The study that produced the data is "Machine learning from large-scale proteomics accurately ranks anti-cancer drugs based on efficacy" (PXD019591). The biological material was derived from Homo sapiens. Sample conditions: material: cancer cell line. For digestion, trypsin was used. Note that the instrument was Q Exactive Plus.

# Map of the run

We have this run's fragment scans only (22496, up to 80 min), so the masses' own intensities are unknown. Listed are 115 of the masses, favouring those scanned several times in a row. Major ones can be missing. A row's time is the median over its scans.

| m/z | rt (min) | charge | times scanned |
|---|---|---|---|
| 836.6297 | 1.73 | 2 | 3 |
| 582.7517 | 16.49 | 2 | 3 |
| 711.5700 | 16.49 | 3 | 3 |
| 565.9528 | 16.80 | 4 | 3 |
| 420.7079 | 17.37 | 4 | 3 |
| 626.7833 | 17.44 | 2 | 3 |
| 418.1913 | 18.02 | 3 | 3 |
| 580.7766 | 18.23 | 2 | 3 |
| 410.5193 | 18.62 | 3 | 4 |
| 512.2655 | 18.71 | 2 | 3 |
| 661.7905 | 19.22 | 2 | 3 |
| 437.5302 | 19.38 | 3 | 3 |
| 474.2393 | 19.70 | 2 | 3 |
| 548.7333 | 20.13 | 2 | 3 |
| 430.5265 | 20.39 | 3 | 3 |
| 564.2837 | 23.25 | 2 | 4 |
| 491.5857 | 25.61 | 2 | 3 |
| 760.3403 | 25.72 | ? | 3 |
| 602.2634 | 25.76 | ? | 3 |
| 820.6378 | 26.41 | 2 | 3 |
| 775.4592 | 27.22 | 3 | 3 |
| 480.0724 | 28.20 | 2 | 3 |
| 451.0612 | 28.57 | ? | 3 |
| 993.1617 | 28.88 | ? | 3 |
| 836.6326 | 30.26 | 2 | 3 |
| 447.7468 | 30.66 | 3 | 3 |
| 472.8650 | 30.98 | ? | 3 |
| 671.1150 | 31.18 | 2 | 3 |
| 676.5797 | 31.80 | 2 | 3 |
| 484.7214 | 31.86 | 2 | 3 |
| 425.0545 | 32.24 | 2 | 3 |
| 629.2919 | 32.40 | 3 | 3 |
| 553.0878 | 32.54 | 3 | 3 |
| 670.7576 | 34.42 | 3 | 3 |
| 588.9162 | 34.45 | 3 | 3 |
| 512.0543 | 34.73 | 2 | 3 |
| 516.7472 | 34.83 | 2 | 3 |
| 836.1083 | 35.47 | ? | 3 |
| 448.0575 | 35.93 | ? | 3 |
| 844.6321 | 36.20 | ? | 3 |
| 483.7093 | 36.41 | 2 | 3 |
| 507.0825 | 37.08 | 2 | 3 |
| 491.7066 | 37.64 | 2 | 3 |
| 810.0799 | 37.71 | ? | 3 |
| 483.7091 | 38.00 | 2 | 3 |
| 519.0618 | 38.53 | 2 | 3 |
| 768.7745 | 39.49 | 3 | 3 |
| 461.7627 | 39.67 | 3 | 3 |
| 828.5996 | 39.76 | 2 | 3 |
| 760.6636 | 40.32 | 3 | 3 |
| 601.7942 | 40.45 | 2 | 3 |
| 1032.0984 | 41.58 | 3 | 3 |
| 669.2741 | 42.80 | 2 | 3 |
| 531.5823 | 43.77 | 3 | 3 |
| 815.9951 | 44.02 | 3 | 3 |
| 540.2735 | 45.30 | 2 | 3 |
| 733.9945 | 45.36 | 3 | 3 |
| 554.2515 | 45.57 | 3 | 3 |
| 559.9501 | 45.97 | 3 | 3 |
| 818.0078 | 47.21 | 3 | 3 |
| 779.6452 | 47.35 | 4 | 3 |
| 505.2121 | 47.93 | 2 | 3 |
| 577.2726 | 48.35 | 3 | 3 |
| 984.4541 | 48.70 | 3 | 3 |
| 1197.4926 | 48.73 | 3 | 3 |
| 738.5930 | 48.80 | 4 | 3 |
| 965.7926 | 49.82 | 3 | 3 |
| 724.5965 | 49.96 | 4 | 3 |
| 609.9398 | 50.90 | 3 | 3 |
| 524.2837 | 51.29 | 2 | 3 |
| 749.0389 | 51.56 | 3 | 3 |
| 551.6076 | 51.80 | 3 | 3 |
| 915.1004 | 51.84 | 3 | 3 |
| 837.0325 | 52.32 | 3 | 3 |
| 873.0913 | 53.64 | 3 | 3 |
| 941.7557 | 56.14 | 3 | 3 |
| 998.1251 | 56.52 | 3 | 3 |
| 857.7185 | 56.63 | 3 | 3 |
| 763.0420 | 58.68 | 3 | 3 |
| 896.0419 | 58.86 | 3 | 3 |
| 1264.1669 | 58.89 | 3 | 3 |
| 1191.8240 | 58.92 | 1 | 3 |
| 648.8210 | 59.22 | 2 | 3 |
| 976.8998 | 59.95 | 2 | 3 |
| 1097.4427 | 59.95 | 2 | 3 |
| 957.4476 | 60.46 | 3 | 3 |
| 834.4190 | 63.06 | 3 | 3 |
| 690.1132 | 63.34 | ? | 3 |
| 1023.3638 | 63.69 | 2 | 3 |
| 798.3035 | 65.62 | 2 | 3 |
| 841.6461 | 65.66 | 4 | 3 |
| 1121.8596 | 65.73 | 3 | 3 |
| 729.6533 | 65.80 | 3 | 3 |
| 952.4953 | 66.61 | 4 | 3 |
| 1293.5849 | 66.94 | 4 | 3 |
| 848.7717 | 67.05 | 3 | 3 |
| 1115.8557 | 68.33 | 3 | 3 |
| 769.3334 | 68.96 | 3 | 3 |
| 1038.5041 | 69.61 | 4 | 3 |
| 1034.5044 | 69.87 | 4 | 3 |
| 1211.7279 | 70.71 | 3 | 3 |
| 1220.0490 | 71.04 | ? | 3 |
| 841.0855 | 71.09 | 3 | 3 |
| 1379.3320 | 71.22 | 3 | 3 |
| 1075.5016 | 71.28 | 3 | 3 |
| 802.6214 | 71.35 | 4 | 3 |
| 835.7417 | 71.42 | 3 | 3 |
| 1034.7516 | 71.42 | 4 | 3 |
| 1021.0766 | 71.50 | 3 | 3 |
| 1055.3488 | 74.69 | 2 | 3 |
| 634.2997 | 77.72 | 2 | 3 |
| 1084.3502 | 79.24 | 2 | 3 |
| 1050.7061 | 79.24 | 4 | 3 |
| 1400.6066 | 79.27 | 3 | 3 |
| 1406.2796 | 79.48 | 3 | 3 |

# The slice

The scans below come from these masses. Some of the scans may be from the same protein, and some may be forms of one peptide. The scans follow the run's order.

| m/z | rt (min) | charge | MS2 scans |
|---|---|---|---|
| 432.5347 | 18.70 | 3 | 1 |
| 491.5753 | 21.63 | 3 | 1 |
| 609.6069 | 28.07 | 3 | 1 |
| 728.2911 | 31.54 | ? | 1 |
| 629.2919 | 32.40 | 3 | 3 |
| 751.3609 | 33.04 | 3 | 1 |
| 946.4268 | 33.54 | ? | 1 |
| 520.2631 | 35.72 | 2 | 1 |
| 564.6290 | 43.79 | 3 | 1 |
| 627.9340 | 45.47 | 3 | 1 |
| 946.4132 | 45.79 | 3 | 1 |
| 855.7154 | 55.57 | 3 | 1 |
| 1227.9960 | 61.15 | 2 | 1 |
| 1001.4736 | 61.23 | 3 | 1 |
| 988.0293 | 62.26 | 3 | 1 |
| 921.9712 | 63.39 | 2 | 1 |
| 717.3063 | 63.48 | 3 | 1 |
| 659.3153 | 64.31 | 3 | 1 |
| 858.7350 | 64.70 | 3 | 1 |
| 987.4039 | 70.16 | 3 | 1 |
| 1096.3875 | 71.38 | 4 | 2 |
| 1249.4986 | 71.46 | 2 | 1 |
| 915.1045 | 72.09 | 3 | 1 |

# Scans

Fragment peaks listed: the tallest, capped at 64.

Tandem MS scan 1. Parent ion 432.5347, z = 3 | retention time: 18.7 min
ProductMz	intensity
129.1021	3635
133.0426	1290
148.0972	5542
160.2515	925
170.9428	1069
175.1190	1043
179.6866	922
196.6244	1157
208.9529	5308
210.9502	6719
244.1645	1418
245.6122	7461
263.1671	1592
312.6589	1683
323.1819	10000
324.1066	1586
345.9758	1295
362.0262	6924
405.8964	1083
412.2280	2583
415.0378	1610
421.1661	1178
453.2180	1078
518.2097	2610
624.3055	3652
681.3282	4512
Proposed sequence: RS(+79.97)PPPGPDGHAK
Certainty: near certain
Other contenders: none close
Protein: tRNA (guanine-N(7)-)-methyltransferase non-catalytic subunit WDR4 (WDR4, P57081)
Labelled peaks: y4 at 412.23 | y6 at 624.31 | y6^2 at 312.66 | y7 at 681.33 | b2 at 324.11 | b4 at 518.21 | y1-H2O at 129.10 | b3-H3PO4 at 323.18

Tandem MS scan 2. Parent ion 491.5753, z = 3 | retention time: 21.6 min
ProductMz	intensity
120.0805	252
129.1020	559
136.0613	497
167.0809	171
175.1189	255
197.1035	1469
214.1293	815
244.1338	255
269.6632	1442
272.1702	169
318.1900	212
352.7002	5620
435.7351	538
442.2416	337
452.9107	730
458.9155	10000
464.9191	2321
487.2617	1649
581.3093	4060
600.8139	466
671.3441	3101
Proposed sequence: GRPARPS(+79.97)PSPTGGR
Certainty: very likely
Other contenders: none close
Protein: Centrosomal protein CCDC61 (CCDC61, Q9Y6R9)
Labelled peaks: y1 at 175.12 | y5 at 487.26 | y5^2 at 244.13 | y7 at 671.34 | b2 at 214.13 | b5^2 at 269.66 | b6^2 at 318.19 | y12-H3PO4^2 at 581.31 | b2-NH3 at 197.10 | b7-H3PO4^2 at 352.70 | b13-H3PO4^2 at 600.81 | p-H3PO4^3 at 458.92

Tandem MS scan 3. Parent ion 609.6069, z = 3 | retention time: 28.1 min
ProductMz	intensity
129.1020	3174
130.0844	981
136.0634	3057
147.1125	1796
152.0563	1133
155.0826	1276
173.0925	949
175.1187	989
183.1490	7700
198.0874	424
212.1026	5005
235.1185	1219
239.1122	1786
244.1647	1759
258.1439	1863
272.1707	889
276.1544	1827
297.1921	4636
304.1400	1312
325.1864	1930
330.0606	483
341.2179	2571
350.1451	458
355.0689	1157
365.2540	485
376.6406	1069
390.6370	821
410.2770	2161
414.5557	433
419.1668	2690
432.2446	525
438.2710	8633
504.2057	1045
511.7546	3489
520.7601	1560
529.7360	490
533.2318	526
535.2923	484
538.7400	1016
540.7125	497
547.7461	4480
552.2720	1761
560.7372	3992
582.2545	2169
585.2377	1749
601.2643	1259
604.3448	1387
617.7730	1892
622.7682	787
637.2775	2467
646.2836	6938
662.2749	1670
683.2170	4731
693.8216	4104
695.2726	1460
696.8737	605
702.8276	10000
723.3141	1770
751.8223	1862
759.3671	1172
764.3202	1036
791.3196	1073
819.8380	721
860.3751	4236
Proposed sequence: GGPILGAS(+79.97)PHHSSSGEEK
Certainty: near certain
Other contenders: none close
Protein: Rab11 family-interacting protein 5 (RAB11FIP5, Q9BXF6)
Labelled peaks: y1 at 147.11 | y2 at 276.15 | y7 at 723.31 | y8 at 860.38 | y10^2 at 547.75 | y13^2 at 695.27 | y14^2 at 751.82 | b3 at 212.10 | b4 at 325.19 | b5 at 438.27 | y1-H2O at 129.10 | y1-NH3 at 130.08 | y2-H2O at 258.14 | y10-H2O^2 at 538.74 | y11-H3PO4^2 at 582.25 | y12-H3PO4^2 at 617.77 | y13-H3PO4^2 at 646.28 | y14-H3PO4^2 at 702.83 | y15-H3PO4^2 at 759.37 | a4 at 297.19 | a5 at 410.28 | int. GP at 155.08 | int. PH at 235.12

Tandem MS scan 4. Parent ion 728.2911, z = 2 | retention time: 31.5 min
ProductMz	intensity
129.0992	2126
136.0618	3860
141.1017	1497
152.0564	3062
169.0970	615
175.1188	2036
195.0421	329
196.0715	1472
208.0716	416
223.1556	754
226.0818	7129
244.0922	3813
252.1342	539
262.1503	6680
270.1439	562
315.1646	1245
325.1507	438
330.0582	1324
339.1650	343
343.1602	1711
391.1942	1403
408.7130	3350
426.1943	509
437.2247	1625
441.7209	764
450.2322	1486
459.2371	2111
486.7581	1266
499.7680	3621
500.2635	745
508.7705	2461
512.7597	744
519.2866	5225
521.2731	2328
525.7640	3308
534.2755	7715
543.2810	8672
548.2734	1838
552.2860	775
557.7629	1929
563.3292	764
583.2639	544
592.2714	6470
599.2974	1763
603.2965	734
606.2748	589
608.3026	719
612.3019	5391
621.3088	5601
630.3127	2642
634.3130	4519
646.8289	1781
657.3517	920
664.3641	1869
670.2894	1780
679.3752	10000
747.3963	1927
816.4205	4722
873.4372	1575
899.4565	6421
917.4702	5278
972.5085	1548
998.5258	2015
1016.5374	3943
Proposed sequence: SSS(+79.97)VTS(+79.97)IDKESR
Certainty: likely
Other contenders: S(+79.97)SSVTS(+79.97)IDKESR [long shot]; SS(+79.97)SVTS(+79.97)IDKESR [long shot]
Protein: Syntaxin-binding protein 5 (STXBP5, Q5T5C0)
Labelled peaks, taking the likeliest candidate: y1 at 175.12 | y2 at 262.15 | y3 at 391.19 | y4 at 519.29 | y5 at 634.31 | y6 at 747.40 | y9^2 at 557.76 | y7-H3PO4 at 816.42 | y7-H3PO4^2 at 408.71 | y8-H3PO4 at 917.47 | y8-H3PO4^2 at 459.24 | y9-H3PO4 at 1016.54 | y9-H3PO4^2 at 508.77 | y10-H3PO4^2 at 592.27 | b3-H3PO4 at 244.09 | b4-H3PO4 at 343.16

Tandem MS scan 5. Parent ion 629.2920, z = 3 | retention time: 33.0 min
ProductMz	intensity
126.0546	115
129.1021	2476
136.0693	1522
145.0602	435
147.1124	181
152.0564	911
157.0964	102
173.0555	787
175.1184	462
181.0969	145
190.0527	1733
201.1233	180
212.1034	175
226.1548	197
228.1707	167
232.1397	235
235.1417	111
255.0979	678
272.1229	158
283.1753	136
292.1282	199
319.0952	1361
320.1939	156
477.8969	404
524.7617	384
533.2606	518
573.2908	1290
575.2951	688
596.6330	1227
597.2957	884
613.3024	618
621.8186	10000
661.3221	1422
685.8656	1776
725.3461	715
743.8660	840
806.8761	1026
Proposed sequence: none found

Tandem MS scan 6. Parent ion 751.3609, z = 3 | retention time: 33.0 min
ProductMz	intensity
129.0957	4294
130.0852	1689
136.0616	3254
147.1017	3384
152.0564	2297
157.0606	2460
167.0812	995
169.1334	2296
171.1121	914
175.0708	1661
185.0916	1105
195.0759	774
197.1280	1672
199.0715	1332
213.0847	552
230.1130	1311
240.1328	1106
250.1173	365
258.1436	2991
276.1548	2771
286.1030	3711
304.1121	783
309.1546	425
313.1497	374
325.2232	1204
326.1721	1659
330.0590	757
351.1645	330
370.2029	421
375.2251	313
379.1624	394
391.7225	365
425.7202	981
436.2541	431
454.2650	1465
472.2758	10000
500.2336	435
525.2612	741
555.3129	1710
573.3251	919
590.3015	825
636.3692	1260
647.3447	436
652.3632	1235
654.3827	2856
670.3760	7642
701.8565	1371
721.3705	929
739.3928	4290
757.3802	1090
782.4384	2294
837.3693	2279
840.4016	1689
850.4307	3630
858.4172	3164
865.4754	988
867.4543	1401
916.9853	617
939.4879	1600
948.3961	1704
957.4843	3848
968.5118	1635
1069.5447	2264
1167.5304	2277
Proposed sequence: SSEPVKETVQTTQS(+79.97)PTPVEK
Certainty: near certain
Other contenders: none close
Protein: SR-related and CTD-associated factor 8 (SCAF8, Q9UPN6)
Labelled peaks: y2 at 276.15 | y3 at 375.23 | y4 at 472.28 | y5 at 573.33 | y6 at 670.38 | y7 at 837.37 | y10 at 1167.53 | b2 at 175.07 | b3 at 304.11 | b5 at 500.23 | b7 at 757.38 | b8 at 858.42 | b9 at 957.48 | y1-NH3 at 130.09 | y2-H2O at 258.14 | y4-H2O at 454.27 | y5-H2O at 555.31 | y6-H2O at 652.36 | y7-H3PO4 at 739.39 | y7-H3PO4^2 at 370.20 | y8-H3PO4 at 867.45 | y8-NH3 at 948.40 | y9-H3PO4 at 968.51 | y10-H3PO4 at 1069.54 | b2-H2O at 157.06 | b3-H2O at 286.10 | b8-H2O at 840.40 | b9-H2O at 939.49 | int. PV-CO at 169.13 | int. PV at 197.13 | int. QT at 230.11 | int. PVK at 325.22 | int. EPV at 326.17 | int. PVKETV at 654.38

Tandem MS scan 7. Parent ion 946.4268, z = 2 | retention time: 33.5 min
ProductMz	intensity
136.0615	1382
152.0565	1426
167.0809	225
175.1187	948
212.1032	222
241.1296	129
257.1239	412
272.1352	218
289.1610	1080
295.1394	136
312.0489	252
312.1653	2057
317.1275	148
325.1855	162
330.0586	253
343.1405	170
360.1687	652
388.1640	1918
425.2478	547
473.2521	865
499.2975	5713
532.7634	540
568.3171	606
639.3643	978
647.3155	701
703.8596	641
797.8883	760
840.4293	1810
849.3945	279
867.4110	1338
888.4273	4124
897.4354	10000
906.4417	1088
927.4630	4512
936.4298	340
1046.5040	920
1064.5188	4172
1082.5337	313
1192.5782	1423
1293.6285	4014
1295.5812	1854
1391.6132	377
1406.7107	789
Proposed sequence: AGAGMITQHSSNAS(+79.97)PINR
Certainty: near certain
Other contenders: none close
Protein: SAFB-like transcription modulator (SLTM, Q9NWH9)
Labelled peaks: y1 at 175.12 | y2 at 289.16 | y4 at 499.30 | y12 at 1391.61 | b4 at 257.12 | b5 at 388.16 | b9 at 867.41 | y2-NH3 at 272.14 | y5-H3PO4 at 568.32 | y8-H3PO4 at 840.43 | y9-H3PO4 at 927.46 | y10-H3PO4 at 1064.52 | y10-H3PO4^2 at 532.76 | y11-H3PO4 at 1192.58 | y12-H3PO4 at 1293.63 | y12-H3PO4^2 at 647.32 | y13-H3PO4 at 1406.71 | y13-H3PO4^2 at 703.86 | y15-H3PO4^2 at 797.89 | b9-H2O at 849.39 | b10-H2O at 936.43 | b14-H3PO4 at 1295.58 | a5 at 360.17 | p-H3PO4^2 at 897.44 | int. GAGM at 317.13 | int. PIN at 325.19

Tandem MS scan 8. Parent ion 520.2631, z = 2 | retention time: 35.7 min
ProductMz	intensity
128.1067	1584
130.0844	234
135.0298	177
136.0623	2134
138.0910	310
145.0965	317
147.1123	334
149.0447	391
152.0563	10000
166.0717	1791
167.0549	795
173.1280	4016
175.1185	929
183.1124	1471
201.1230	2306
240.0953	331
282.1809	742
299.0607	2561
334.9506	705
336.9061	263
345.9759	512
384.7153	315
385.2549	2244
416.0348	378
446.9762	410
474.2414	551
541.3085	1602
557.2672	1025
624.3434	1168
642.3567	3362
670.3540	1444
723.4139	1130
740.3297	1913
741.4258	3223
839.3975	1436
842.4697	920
Proposed sequence: VTVTSS(+79.97)PIR
Certainty: likely
Other contenders: VTVTS(+79.97)SPIR [long shot]
Protein: Golgin-45 (BLZF1, Q9H2G9)
Labelled peaks, taking the likeliest candidate: y1 at 175.12 | y3 at 385.25 | y6 at 740.33 | y7 at 839.40 | b2 at 201.12 | y5-H3PO4 at 541.31 | y6-H3PO4 at 642.36 | y7-H3PO4 at 741.43 | y8-H3PO4 at 842.47 | b2-H2O at 183.11 | b3-H2O at 282.18 | a2 at 173.13

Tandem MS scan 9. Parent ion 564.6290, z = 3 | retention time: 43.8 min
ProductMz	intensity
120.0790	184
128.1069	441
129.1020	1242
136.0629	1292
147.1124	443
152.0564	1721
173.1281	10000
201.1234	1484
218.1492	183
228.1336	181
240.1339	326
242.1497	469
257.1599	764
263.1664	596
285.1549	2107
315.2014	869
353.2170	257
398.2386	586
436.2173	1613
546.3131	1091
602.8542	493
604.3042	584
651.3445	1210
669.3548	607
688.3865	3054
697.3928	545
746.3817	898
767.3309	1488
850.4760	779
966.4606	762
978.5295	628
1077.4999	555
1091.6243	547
Proposed sequence: SLGNILQAKPTSS(+79.97)PAK
Certainty: toss-up
Other contenders: SLGNILQAKPTS(+79.97)SPAK [long shot]; SLGNILQAKPT(+79.97)SSPAK [long shot]
Protein: Treacle protein (TCOF1, Q13428)
Labelled peaks, taking the likeliest candidate: y1 at 147.11 | y2 at 218.15 | y3 at 315.20 | y7 at 767.33 | y9 at 966.46 | y11^2 at 604.30 | y14^2 at 746.38 | b2 at 201.12 | y1-H2O at 129.10 | y7-H3PO4 at 669.35 | y10-NH3 at 1077.50 | y14-H3PO4^2 at 697.39 | b3-H2O at 240.13 | a2 at 173.13 | int. NI at 228.13 | int. LQ at 242.15 | int. LGN at 285.15 | int. LGNI at 398.24

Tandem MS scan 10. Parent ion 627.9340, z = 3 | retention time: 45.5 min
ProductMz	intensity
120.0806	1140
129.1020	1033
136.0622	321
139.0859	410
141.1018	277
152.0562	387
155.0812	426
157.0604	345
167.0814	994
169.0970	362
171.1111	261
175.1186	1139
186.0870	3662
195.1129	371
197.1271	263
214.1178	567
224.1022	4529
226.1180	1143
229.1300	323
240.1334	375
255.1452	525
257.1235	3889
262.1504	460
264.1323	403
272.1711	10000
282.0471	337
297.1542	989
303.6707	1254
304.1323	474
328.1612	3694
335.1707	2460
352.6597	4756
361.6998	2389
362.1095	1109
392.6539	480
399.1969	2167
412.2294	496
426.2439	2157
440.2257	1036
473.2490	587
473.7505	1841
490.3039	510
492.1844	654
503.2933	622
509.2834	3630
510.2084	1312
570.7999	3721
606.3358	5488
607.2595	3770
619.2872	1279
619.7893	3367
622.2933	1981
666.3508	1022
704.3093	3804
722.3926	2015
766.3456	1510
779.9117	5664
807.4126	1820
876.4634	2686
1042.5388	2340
Proposed sequence: NS(+79.97)PNNISGISNPPGT(+79.97)PR
Certainty: very likely
Other contenders: none close
Protein: Single-stranded DNA-binding protein 3 (SSBP3, Q9BWW4)
Labelled peaks: y1 at 175.12 | y2 at 272.17 | y4 at 510.21 | y5 at 607.26 | y5^2 at 304.13 | y6 at 704.31 | y6^2 at 352.66 | b2 at 282.05 | y2-NH3 at 255.15 | y4-H3PO4 at 412.23 | y5-H3PO4 at 509.28 | y6-H3PO4 at 606.34 | y6-H3PO4^2 at 303.67 | y8-H3PO4 at 807.41 | b6-H3PO4 at 622.29 | b8-H3PO4 at 766.35

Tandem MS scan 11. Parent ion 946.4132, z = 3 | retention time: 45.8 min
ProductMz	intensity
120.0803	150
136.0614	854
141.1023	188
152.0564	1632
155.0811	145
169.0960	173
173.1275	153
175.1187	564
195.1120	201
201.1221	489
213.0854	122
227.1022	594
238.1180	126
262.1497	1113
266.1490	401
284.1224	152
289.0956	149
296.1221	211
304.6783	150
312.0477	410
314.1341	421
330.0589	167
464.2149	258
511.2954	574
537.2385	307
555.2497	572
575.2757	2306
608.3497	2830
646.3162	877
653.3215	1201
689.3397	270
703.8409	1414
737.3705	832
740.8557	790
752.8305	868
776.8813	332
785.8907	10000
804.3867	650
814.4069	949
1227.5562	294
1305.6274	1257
Proposed sequence: SIVEC(+57.02)QPDASATPGVGTADS(+79.97)PAAPTDSR
Certainty: very likely
Other contenders: none close
Protein: Treslin (TICRR, Q7Z2Z1)
Labelled peaks: y1 at 175.12 | y2 at 262.15 | y5 at 575.28 | y6 at 646.32 | y8 at 814.41 | b2 at 201.12 | y13-H3PO4 at 1227.56 | y16-H3PO4^2 at 740.86 | a2 at 173.13 | int. PDA at 284.12 | int. PTD-H2O at 296.12 | int. PTD at 314.13

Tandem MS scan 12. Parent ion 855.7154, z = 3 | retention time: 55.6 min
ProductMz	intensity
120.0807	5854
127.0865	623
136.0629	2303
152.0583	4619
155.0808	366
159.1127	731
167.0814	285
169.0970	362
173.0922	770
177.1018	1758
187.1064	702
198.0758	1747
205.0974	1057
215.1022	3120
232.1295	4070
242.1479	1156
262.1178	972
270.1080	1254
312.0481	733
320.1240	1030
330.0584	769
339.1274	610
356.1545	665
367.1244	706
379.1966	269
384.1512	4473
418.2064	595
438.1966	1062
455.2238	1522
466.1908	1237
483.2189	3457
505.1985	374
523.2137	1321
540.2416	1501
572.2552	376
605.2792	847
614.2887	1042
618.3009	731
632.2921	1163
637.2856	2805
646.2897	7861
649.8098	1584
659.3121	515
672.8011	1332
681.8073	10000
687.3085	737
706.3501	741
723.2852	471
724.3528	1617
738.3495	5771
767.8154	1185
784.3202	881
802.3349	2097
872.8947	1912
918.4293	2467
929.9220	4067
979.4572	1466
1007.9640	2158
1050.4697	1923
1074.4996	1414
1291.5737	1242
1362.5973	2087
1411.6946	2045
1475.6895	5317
Proposed sequence: unidentified

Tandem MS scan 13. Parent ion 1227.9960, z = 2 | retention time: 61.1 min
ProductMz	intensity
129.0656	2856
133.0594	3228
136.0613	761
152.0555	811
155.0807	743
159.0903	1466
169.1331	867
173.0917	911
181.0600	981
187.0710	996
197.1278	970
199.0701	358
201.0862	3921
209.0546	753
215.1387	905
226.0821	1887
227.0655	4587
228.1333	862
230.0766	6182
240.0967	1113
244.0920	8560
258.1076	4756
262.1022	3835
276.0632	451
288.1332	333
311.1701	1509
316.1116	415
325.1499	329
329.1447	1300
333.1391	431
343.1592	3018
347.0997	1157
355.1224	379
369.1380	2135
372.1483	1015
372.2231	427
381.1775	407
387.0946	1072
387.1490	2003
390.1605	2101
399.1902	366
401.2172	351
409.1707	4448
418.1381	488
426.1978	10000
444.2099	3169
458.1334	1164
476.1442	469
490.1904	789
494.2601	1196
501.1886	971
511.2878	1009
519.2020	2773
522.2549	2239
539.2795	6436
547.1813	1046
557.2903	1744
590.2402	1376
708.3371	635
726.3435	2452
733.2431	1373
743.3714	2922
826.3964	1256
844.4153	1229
Proposed sequence: DNLTLWTSDSAGEEC(+57.02)DAAEGAEN
Certainty: near certain
Other contenders: none close
Protein: 14-3-3 protein theta (YWHAQ, P27348)
Labelled peaks: y1 at 133.06 | y2 at 262.10 | y3 at 333.14 | y4 at 390.16 | y5 at 519.20 | y6 at 590.24 | b2 at 230.08 | b3 at 343.16 | b4 at 444.21 | b5 at 557.29 | b6 at 743.37 | b7 at 844.42 | y2-H2O at 244.09 | y3-NH3 at 316.11 | y4-H2O at 372.15 | y5-H2O at 501.19 | b3-H2O at 325.15 | b4-H2O at 426.20 | b5-H2O at 539.28 | b6-NH3 at 726.34 | int. AG at 129.07 | int. AE-CO at 173.09 | int. GE at 187.07 | int. LT-H2O at 197.13 | int. AE at 201.09 | int. LT at 215.14 | int. NL at 228.13 | int. AGE-H2O at 240.10 | int. AGE at 258.11 | int. C(+57.02)D at 276.06 | int. WT at 288.13 | int. AAEG at 329.14 | int. C(+57.02)DA at 347.10 | int. AGEE at 387.15 | int. TLW at 401.22 | int. C(+57.02)DAA at 418.14 | int. GEEC(+57.02) at 476.14 | int. WTSD at 490.19 | W immonium at 159.09

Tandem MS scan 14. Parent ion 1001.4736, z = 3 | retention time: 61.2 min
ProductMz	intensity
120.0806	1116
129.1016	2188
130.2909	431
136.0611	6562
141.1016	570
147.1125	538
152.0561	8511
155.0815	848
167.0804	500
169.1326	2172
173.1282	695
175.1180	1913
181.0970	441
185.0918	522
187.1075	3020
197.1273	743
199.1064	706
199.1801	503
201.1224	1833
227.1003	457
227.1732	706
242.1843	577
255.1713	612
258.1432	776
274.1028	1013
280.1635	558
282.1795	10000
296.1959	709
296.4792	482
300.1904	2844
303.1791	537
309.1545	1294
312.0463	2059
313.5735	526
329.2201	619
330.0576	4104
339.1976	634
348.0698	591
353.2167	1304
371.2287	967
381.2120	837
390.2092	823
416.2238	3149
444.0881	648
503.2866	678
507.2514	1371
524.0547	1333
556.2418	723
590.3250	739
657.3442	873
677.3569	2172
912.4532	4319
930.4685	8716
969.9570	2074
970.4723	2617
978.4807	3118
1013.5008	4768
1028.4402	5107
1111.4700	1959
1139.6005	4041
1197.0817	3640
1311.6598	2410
Proposed sequence: VSLLGPVTT(+79.97)PEHQLLKT(+79.97)PSS(+79.97)SSLSQR
Certainty: toss-up
Other contenders: VSLLGPVT(+79.97)TPEHQLLKT(+79.97)PSS(+79.97)SSLSQR [long shot]; VSLLGPVTT(+79.97)PEHQLLKT(+79.97)PS(+79.97)SSSLSQR [long shot]; VSLLGPVT(+79.97)TPEHQLLKT(+79.97)PS(+79.97)SSSLSQR [long shot]
Protein: Rac GTPase-activating protein 1 (RACGAP1, Q9H0H5)
Labelled peaks, taking the likeliest candidate: y1 at 175.12 | y2 at 303.18 | y3 at 390.21 | y4 at 503.29 | y5 at 590.33 | y6 at 677.36 | y9 at 1028.44 | b2 at 187.11 | b3 at 300.19 | y10-H3PO4 at 1111.47 | y10-H3PO4^2 at 556.24 | b3-H2O at 282.18 | b9-H2O at 930.47 | int. SLLG at 371.23

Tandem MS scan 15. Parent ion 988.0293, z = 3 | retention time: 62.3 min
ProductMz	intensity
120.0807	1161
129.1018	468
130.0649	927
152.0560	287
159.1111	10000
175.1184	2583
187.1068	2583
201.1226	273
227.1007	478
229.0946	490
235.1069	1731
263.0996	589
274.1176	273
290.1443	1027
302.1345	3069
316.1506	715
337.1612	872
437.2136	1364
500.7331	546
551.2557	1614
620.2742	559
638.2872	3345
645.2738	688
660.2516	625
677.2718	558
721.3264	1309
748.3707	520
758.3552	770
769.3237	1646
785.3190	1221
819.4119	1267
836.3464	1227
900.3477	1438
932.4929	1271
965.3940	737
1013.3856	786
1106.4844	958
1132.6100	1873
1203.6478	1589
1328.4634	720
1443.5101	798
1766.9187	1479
Proposed sequence: SVDFNNWKDWEDDS(+79.97)DEDM(+15.99)SNFDR
Certainty: near certain
Other contenders: none close
Protein: Prostaglandin E synthase 3 (PTGES3, Q15185)
Labelled peaks: y1 at 175.12 | y2 at 290.14 | y3 at 437.21 | y4 at 551.26 | y5 at 638.29 | y6 at 785.32 | y7 at 900.35 | b2 at 187.11 | b3 at 302.13 | b9 at 1106.48 | y5-H2O at 620.27 | y6-CH4SO at 721.33 | y7-CH4SO at 836.35 | y8-CH4SO at 965.39 | y11-H3PO4 at 1328.46 | a2 at 159.11 | int. NN at 229.09 | int. DF-CO at 235.11 | int. DF at 263.10 | F immonium at 120.08

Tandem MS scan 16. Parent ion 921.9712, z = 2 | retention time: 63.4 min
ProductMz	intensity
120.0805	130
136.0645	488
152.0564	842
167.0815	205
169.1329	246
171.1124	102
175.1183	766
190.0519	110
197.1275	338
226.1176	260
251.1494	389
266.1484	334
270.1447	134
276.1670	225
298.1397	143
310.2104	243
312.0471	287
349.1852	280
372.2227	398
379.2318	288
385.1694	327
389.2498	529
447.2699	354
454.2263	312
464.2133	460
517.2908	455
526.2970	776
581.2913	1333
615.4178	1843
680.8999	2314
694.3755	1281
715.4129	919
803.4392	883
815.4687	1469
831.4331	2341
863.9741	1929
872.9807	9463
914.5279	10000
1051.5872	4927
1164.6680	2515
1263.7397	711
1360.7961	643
Proposed sequence: DSLS(+79.97)PVLHPSDLILTR
Certainty: near certain
Other contenders: none close
Protein: GPN-loop GTPase 1 (GPN1, Q9HCN4)
Labelled peaks: y1 at 175.12 | y2 at 276.17 | y3 at 389.25 | y5 at 615.42 | y8 at 914.53 | y9 at 1051.59 | y9^2 at 526.30 | y10 at 1164.67 | y11 at 1263.74 | y12 at 1360.80 | y12^2 at 680.90 | y3-NH3 at 372.22 | y9-H2O^2 at 517.29 | y13-H3PO4^2 at 715.41 | y15-H3PO4^2 at 815.47 | b3-H2O at 298.14 | b4-H3PO4 at 385.17 | b6-H3PO4 at 581.29 | b7-H3PO4 at 694.38 | b8-H3PO4 at 831.43 | p-H3PO4^2 at 872.98 | int. PV-CO at 169.13 | int. PV at 197.13 | int. LH at 251.15 | int. PVL at 310.21 | int. PVLH at 447.27

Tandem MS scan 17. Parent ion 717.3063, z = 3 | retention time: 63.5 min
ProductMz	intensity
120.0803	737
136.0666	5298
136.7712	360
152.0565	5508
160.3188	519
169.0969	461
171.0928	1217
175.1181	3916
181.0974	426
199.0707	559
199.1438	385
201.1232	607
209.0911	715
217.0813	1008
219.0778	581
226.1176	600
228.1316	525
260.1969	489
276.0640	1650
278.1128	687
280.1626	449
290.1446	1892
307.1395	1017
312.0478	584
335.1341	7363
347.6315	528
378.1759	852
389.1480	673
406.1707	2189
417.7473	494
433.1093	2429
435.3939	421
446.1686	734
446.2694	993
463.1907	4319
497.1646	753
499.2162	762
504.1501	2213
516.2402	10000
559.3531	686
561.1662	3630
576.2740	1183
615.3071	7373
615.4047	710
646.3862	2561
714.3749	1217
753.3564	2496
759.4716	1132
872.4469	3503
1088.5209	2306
Proposed sequence: (-17.03)-QPS(+79.97)GAGLC(+57.02)DISEGTVVPEDR
Certainty: near certain
Other contenders: none close
Protein: Syntaxin-binding protein 5 (STXBP5, Q5T5C0)
Labelled peaks: y1 at 175.12 | y2 at 290.14 | y4 at 516.24 | y5 at 615.31 | y6 at 714.37 | y8 at 872.45 | y10 at 1088.52 | b2 at 209.09 | b4 at 433.11 | b5 at 504.15 | b6 at 561.17 | y4-NH3 at 499.22 | b3-H3PO4 at 278.11 | b4-H3PO4 at 335.13 | b5-H3PO4 at 406.17 | b6-H3PO4 at 463.19 | b7-H3PO4 at 576.27 | a2 at 181.10 | int. SE-H2O at 199.07 | int. VV at 199.14 | int. IS at 201.12 | int. SE at 217.08 | int. C(+57.02)D at 276.06 | int. LC(+57.02)D at 389.15 | int. GLC(+57.02)D at 446.17

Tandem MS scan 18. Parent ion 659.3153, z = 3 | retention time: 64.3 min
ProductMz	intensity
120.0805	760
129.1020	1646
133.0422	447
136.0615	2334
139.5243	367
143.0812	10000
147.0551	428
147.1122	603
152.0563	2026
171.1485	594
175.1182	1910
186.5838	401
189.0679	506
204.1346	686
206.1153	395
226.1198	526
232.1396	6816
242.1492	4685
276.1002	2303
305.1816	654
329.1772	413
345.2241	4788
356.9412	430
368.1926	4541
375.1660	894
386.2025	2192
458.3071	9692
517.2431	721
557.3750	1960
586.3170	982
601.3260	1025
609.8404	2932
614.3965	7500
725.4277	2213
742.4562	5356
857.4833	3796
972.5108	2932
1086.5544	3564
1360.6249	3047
Proposed sequence: (+43.01)-VVSGMVNC(+57.02)NDDQGVLLGR
Certainty: very likely
Other contenders: none close
Protein: Protein-glutamine gamma-glutamyltransferase 2 (TGM2, P21980)
Labelled peaks: y1 at 175.12 | y2 at 232.14 | y3 at 345.22 | y4 at 458.31 | y5 at 557.38 | y6 at 614.40 | y7 at 742.46 | y8 at 857.48 | y9 at 972.51 | y10 at 1086.55 | y12 at 1360.62 | b1 at 143.08 | b2 at 242.15 | b3 at 329.18 | b4 at 386.20 | b5 at 517.24 | y7-NH3 at 725.43 | b4-H2O at 368.19 | int. GM at 189.07 | int. SGM at 276.10 | int. VSGM at 375.17 | C(cam) immonium at 133.04

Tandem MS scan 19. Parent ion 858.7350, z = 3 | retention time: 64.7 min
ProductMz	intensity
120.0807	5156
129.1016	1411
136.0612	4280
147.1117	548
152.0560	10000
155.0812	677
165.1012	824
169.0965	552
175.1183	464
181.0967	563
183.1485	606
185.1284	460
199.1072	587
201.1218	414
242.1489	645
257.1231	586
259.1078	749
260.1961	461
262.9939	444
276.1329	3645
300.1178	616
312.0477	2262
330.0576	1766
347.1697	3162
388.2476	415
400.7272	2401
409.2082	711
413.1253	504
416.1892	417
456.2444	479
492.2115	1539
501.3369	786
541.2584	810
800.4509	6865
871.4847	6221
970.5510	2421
Proposed sequence: FQALS(+79.97)MQSSPN(+0.98)GQFVAPSDIQLK
Certainty: likely
Other contenders: FQALS(+79.97)MQSSPNGQ(+0.98)FVAPSDIQLK [long shot]
Protein: Zinc finger MYM-type protein 2 (ZMYM2, Q9UBW7)
Labelled peaks, taking the likeliest candidate: y1 at 147.11 | y2 at 260.20 | y4 at 501.34 | y7 at 800.45 | y7^2 at 400.73 | y8 at 871.48 | y9 at 970.55 | b2 at 276.13 | b3 at 347.17 | y1-H2O at 129.10 | b2-NH3 at 259.11 | int. AP at 169.10 | int. AL at 185.13 | int. IQ at 242.15 | int. SPN(+0.98) at 300.12 | int. PSDIQ at 541.26 | F immonium at 120.08

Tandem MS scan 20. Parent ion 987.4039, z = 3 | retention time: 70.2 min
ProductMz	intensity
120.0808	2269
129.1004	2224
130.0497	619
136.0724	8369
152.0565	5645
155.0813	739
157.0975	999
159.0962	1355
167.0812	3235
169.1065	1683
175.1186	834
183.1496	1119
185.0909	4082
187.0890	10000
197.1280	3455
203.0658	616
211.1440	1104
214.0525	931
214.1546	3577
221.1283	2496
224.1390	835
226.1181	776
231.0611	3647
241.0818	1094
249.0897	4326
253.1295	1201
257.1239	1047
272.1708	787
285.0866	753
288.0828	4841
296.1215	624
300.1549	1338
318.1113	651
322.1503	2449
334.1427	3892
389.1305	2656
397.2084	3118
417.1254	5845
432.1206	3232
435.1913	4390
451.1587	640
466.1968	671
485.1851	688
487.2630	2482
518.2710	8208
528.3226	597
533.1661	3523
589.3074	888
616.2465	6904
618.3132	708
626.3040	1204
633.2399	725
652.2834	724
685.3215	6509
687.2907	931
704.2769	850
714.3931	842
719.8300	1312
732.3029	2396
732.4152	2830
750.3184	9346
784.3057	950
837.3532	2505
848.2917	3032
Proposed sequence: DDGELGGNFLHSFQNDNYSPSMTM(+15.99)S(+79.97)V selected as M+2
Certainty: likely
Other contenders: DDGELGGNFLHSFQNDN(+0.98)YSPSMTM(+15.99)S(+79.97)V selected as M+1 [long shot]; DDGELGGNFLHSFQN(+0.98)DNYSPSMTM(+15.99)S(+79.97)V selected as M+1 [long shot]
Protein: Single-stranded DNA-binding protein 3 (SSBP3, Q9BWW4)
Labelled peaks, taking the likeliest candidate: y2 at 285.09 | y3 at 432.12 | y4 at 533.17 | y7 at 848.29 | b2 at 231.06 | b3 at 288.08 | b4 at 417.13 | y3-H3PO4 at 334.14 | y4-H3PO4 at 435.19 | y7-H3PO4 at 750.32 | y8-H3PO4 at 837.35 | a2 at 203.07 | a4 at 389.13 | int. GEL at 300.15 | F immonium at 120.08

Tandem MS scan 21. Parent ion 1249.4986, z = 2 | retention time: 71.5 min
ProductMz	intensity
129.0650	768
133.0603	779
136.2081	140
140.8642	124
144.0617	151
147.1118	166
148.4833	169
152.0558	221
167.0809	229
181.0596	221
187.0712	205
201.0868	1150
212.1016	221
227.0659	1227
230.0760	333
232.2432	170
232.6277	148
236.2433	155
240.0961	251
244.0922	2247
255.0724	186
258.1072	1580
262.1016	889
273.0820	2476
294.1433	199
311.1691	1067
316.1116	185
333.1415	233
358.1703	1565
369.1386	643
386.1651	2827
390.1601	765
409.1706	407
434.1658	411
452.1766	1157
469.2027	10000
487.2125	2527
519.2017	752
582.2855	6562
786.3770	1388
Proposed sequence: (+43.01)-DNLTLWTSDSAGEEC(+57.02)DAAEGAEN
Certainty: toss-up
Other contenders: none close
Protein: 14-3-3 protein theta (YWHAQ, P27348), if the peptide is right
Labelled peaks: y1 at 133.06 | y2 at 262.10 | y3 at 333.14 | y4 at 390.16 | y5 at 519.20 | b2 at 273.08 | b3 at 386.17 | b4 at 487.21 | b6 at 786.38 | y2-H2O at 244.09 | y3-NH3 at 316.11 | b2-H2O at 255.07 | b3-NH3 at 369.14 | b4-H2O at 469.20 | b5-H2O at 582.29 | a3 at 358.17 | int. AG at 129.07 | int. GE at 187.07 | int. AE at 201.09 | int. AGE-H2O at 240.10 | int. AGE at 258.11

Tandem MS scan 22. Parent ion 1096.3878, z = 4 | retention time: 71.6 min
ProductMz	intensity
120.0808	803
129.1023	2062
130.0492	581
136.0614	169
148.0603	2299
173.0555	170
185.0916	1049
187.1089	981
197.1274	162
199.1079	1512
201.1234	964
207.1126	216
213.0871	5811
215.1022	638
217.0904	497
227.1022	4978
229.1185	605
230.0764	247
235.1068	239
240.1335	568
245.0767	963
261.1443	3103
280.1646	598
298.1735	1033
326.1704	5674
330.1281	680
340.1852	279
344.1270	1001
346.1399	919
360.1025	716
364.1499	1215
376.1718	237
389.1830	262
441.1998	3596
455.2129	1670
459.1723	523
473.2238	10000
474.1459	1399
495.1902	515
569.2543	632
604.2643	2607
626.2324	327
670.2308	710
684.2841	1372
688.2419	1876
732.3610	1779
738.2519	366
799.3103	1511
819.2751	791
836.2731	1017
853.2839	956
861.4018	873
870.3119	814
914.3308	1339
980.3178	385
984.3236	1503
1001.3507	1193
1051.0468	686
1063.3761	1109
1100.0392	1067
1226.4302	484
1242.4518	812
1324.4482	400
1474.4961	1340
Proposed sequence: FSEMM(+15.99)NNMGGDEDVDLPEVDGADDDS(+79.97)QDS(+79.97)DDEKMPDLE
Certainty: very likely
Other contenders: none close
Protein: Prostaglandin E synthase 3 (PTGES3, Q15185)
Labelled peaks: y1 at 148.06 | y2 at 261.14 | y3 at 376.17 | y4 at 473.22 | y5 at 604.26 | y6 at 732.36 | y7 at 861.40 | b2 at 235.11 | b3 at 364.15 | b4 at 495.19 | b7 at 870.31 | b8 at 1001.35 | b13 at 1474.50 | y1-H2O at 130.05 | y4-H2O at 455.21 | y22-H3PO4^2 at 1242.45 | b3-H2O at 346.14 | b6-H2O at 738.25 | b7-NH3 at 853.28 | b8-NH3 at 984.32 | a2 at 207.11 | int. GD at 173.06 | int. PD-CO at 185.09 | int. DV-CO at 187.11 | int. PE-CO at 199.11 | int. DL-CO at 201.12 | int. PD at 213.09 | int. DV at 215.10 | int. PE at 227.10 | int. DL at 229.12 | int. GGD at 230.08 | int. DE at 245.08 | int. DLP at 326.17 | int. DVD at 330.13 | int. LPE at 340.19 | int. MPD at 344.13 | int. DED at 360.10 | int. EKM at 389.18 | int. PEVD at 441.20 | int. DEDV at 459.17 | int. PEVDGA at 569.25 | F immonium at 120.08

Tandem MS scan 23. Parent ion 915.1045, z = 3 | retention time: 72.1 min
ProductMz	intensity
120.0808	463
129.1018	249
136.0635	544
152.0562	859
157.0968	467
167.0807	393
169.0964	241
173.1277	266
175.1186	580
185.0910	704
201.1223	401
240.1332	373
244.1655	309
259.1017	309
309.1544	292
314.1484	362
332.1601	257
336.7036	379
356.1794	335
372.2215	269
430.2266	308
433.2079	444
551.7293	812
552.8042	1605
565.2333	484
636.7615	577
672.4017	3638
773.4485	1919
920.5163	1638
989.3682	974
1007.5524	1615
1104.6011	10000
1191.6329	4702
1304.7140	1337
Proposed sequence: GNSSS(+79.97)PAPAASITSMLSPSFTPTSVIR
Certainty: likely
Other contenders: GNSS(+79.97)SPAPAASITSMLSPSFTPTSVIR [long shot]
Protein: Eukaryotic translation initiation factor 4E transporter (EIF4ENIF1, Q9NRA8), if the peptide is right
Labelled peaks, taking the likeliest candidate: y1 at 175.12 | y6 at 672.40 | y6^2 at 336.70 | y7 at 773.45 | y8 at 920.52 | y9 at 1007.55 | y10 at 1104.60 | y10^2 at 552.80 | y11 at 1191.63 | y12 at 1304.71 | b3 at 259.10 | b11-H2O at 989.37 | int. SP-CO at 157.10 | int. SP-H2O at 167.08 | int. PA at 169.10 | int. SI-CO at 173.13 | int. SP at 185.09 | int. SI at 201.12 | int. APA at 240.13 | int. SML at 332.16 | int. ITSM at 433.21 | F immonium at 120.08

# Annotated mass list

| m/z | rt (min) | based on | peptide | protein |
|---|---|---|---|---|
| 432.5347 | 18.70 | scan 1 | RS(+79.97)PPPGPDGHAK | WDR4 |
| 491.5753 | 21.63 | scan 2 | GRPARPS(+79.97)PSPTGGR | CCDC61 |
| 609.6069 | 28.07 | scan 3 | GGPILGAS(+79.97)PHHSSSGEEK | RAB11FIP5 |
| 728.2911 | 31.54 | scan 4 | SSS(+79.97)VTS(+79.97)IDKESR (site uncertain) | STXBP5 |
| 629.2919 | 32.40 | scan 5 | no label | - |
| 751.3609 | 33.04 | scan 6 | SSEPVKETVQTTQS(+79.97)PTPVEK | SCAF8 |
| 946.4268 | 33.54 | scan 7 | AGAGMITQHSSNAS(+79.97)PINR | SLTM |
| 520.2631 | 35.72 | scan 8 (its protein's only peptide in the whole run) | VTVTSS(+79.97)PIR (site uncertain) | BLZF1 (rests on one peptide) |
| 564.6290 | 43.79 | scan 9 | SLGNILQAKPTSS(+79.97)PAK (site uncertain) | TCOF1 |
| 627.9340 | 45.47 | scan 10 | NS(+79.97)PNNISGISNPPGT(+79.97)PR | SSBP3 |
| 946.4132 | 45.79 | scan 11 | SIVEC(+57.02)QPDASATPGVGTADS(+79.97)PAAPTDSR | TICRR |
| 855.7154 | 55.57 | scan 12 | no label | - |
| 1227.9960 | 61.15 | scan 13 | DNLTLWTSDSAGEEC(+57.02)DAAEGAEN | YWHAQ |
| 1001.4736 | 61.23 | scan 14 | VSLLGPVTT(+79.97)PEHQLLKT(+79.97)PSS(+79.97)SSLSQR (site uncertain) | RACGAP1 |
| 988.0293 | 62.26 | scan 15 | SVDFNNWKDWEDDS(+79.97)DEDM(+15.99)SNFDR | PTGES3 |
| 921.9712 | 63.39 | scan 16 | DSLS(+79.97)PVLHPSDLILTR | GPN1 |
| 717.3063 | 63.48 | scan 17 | (-17.03)-QPS(+79.97)GAGLC(+57.02)DISEGTVVPEDR | STXBP5 |
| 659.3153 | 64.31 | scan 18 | (+43.01)-VVSGMVNC(+57.02)NDDQGVLLGR | TGM2 |
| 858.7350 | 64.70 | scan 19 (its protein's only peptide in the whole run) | FQALS(+79.97)MQSSPN(+0.98)GQFVAPSDIQLK (uncertain) | ZMYM2 (rests on one peptide) |
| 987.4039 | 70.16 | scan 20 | DDGELGGNFLHSFQNDNYSPSMTM(+15.99)S(+79.97)V selected as M+2 (uncertain) | SSBP3 |
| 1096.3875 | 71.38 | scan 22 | FSEMM(+15.99)NNMGGDEDVDLPEVDGADDDS(+79.97)QDS(+79.97)DDEKMPDLE | PTGES3 |
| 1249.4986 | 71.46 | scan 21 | (+43.01)-DNLTLWTSDSAGEEC(+57.02)DAAEGAEN (only a guess) | YWHAQ, if the peptide is right |
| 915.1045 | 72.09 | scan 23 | GNSSS(+79.97)PAPAASITSMLSPSFTPTSVIR (uncertain) | EIF4ENIF1, if the peptide is right |

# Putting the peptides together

- Scans 4 and 17: 2 peptides of Syntaxin-binding protein 5 (STXBP5, Q5T5C0). These scans cover residues 690-709 and 780-791 of its 1151 residues.
- Scans 10 and 20: 2 peptides of Single-stranded DNA-binding protein 3 (SSBP3, Q9BWW4). These scans cover residues 346-388 of its 388 residues.
- Scans 15 and 22: 2 peptides of Prostaglandin E synthase 3 (PTGES3, Q15185). These scans cover residues 100-160 of its 160 residues.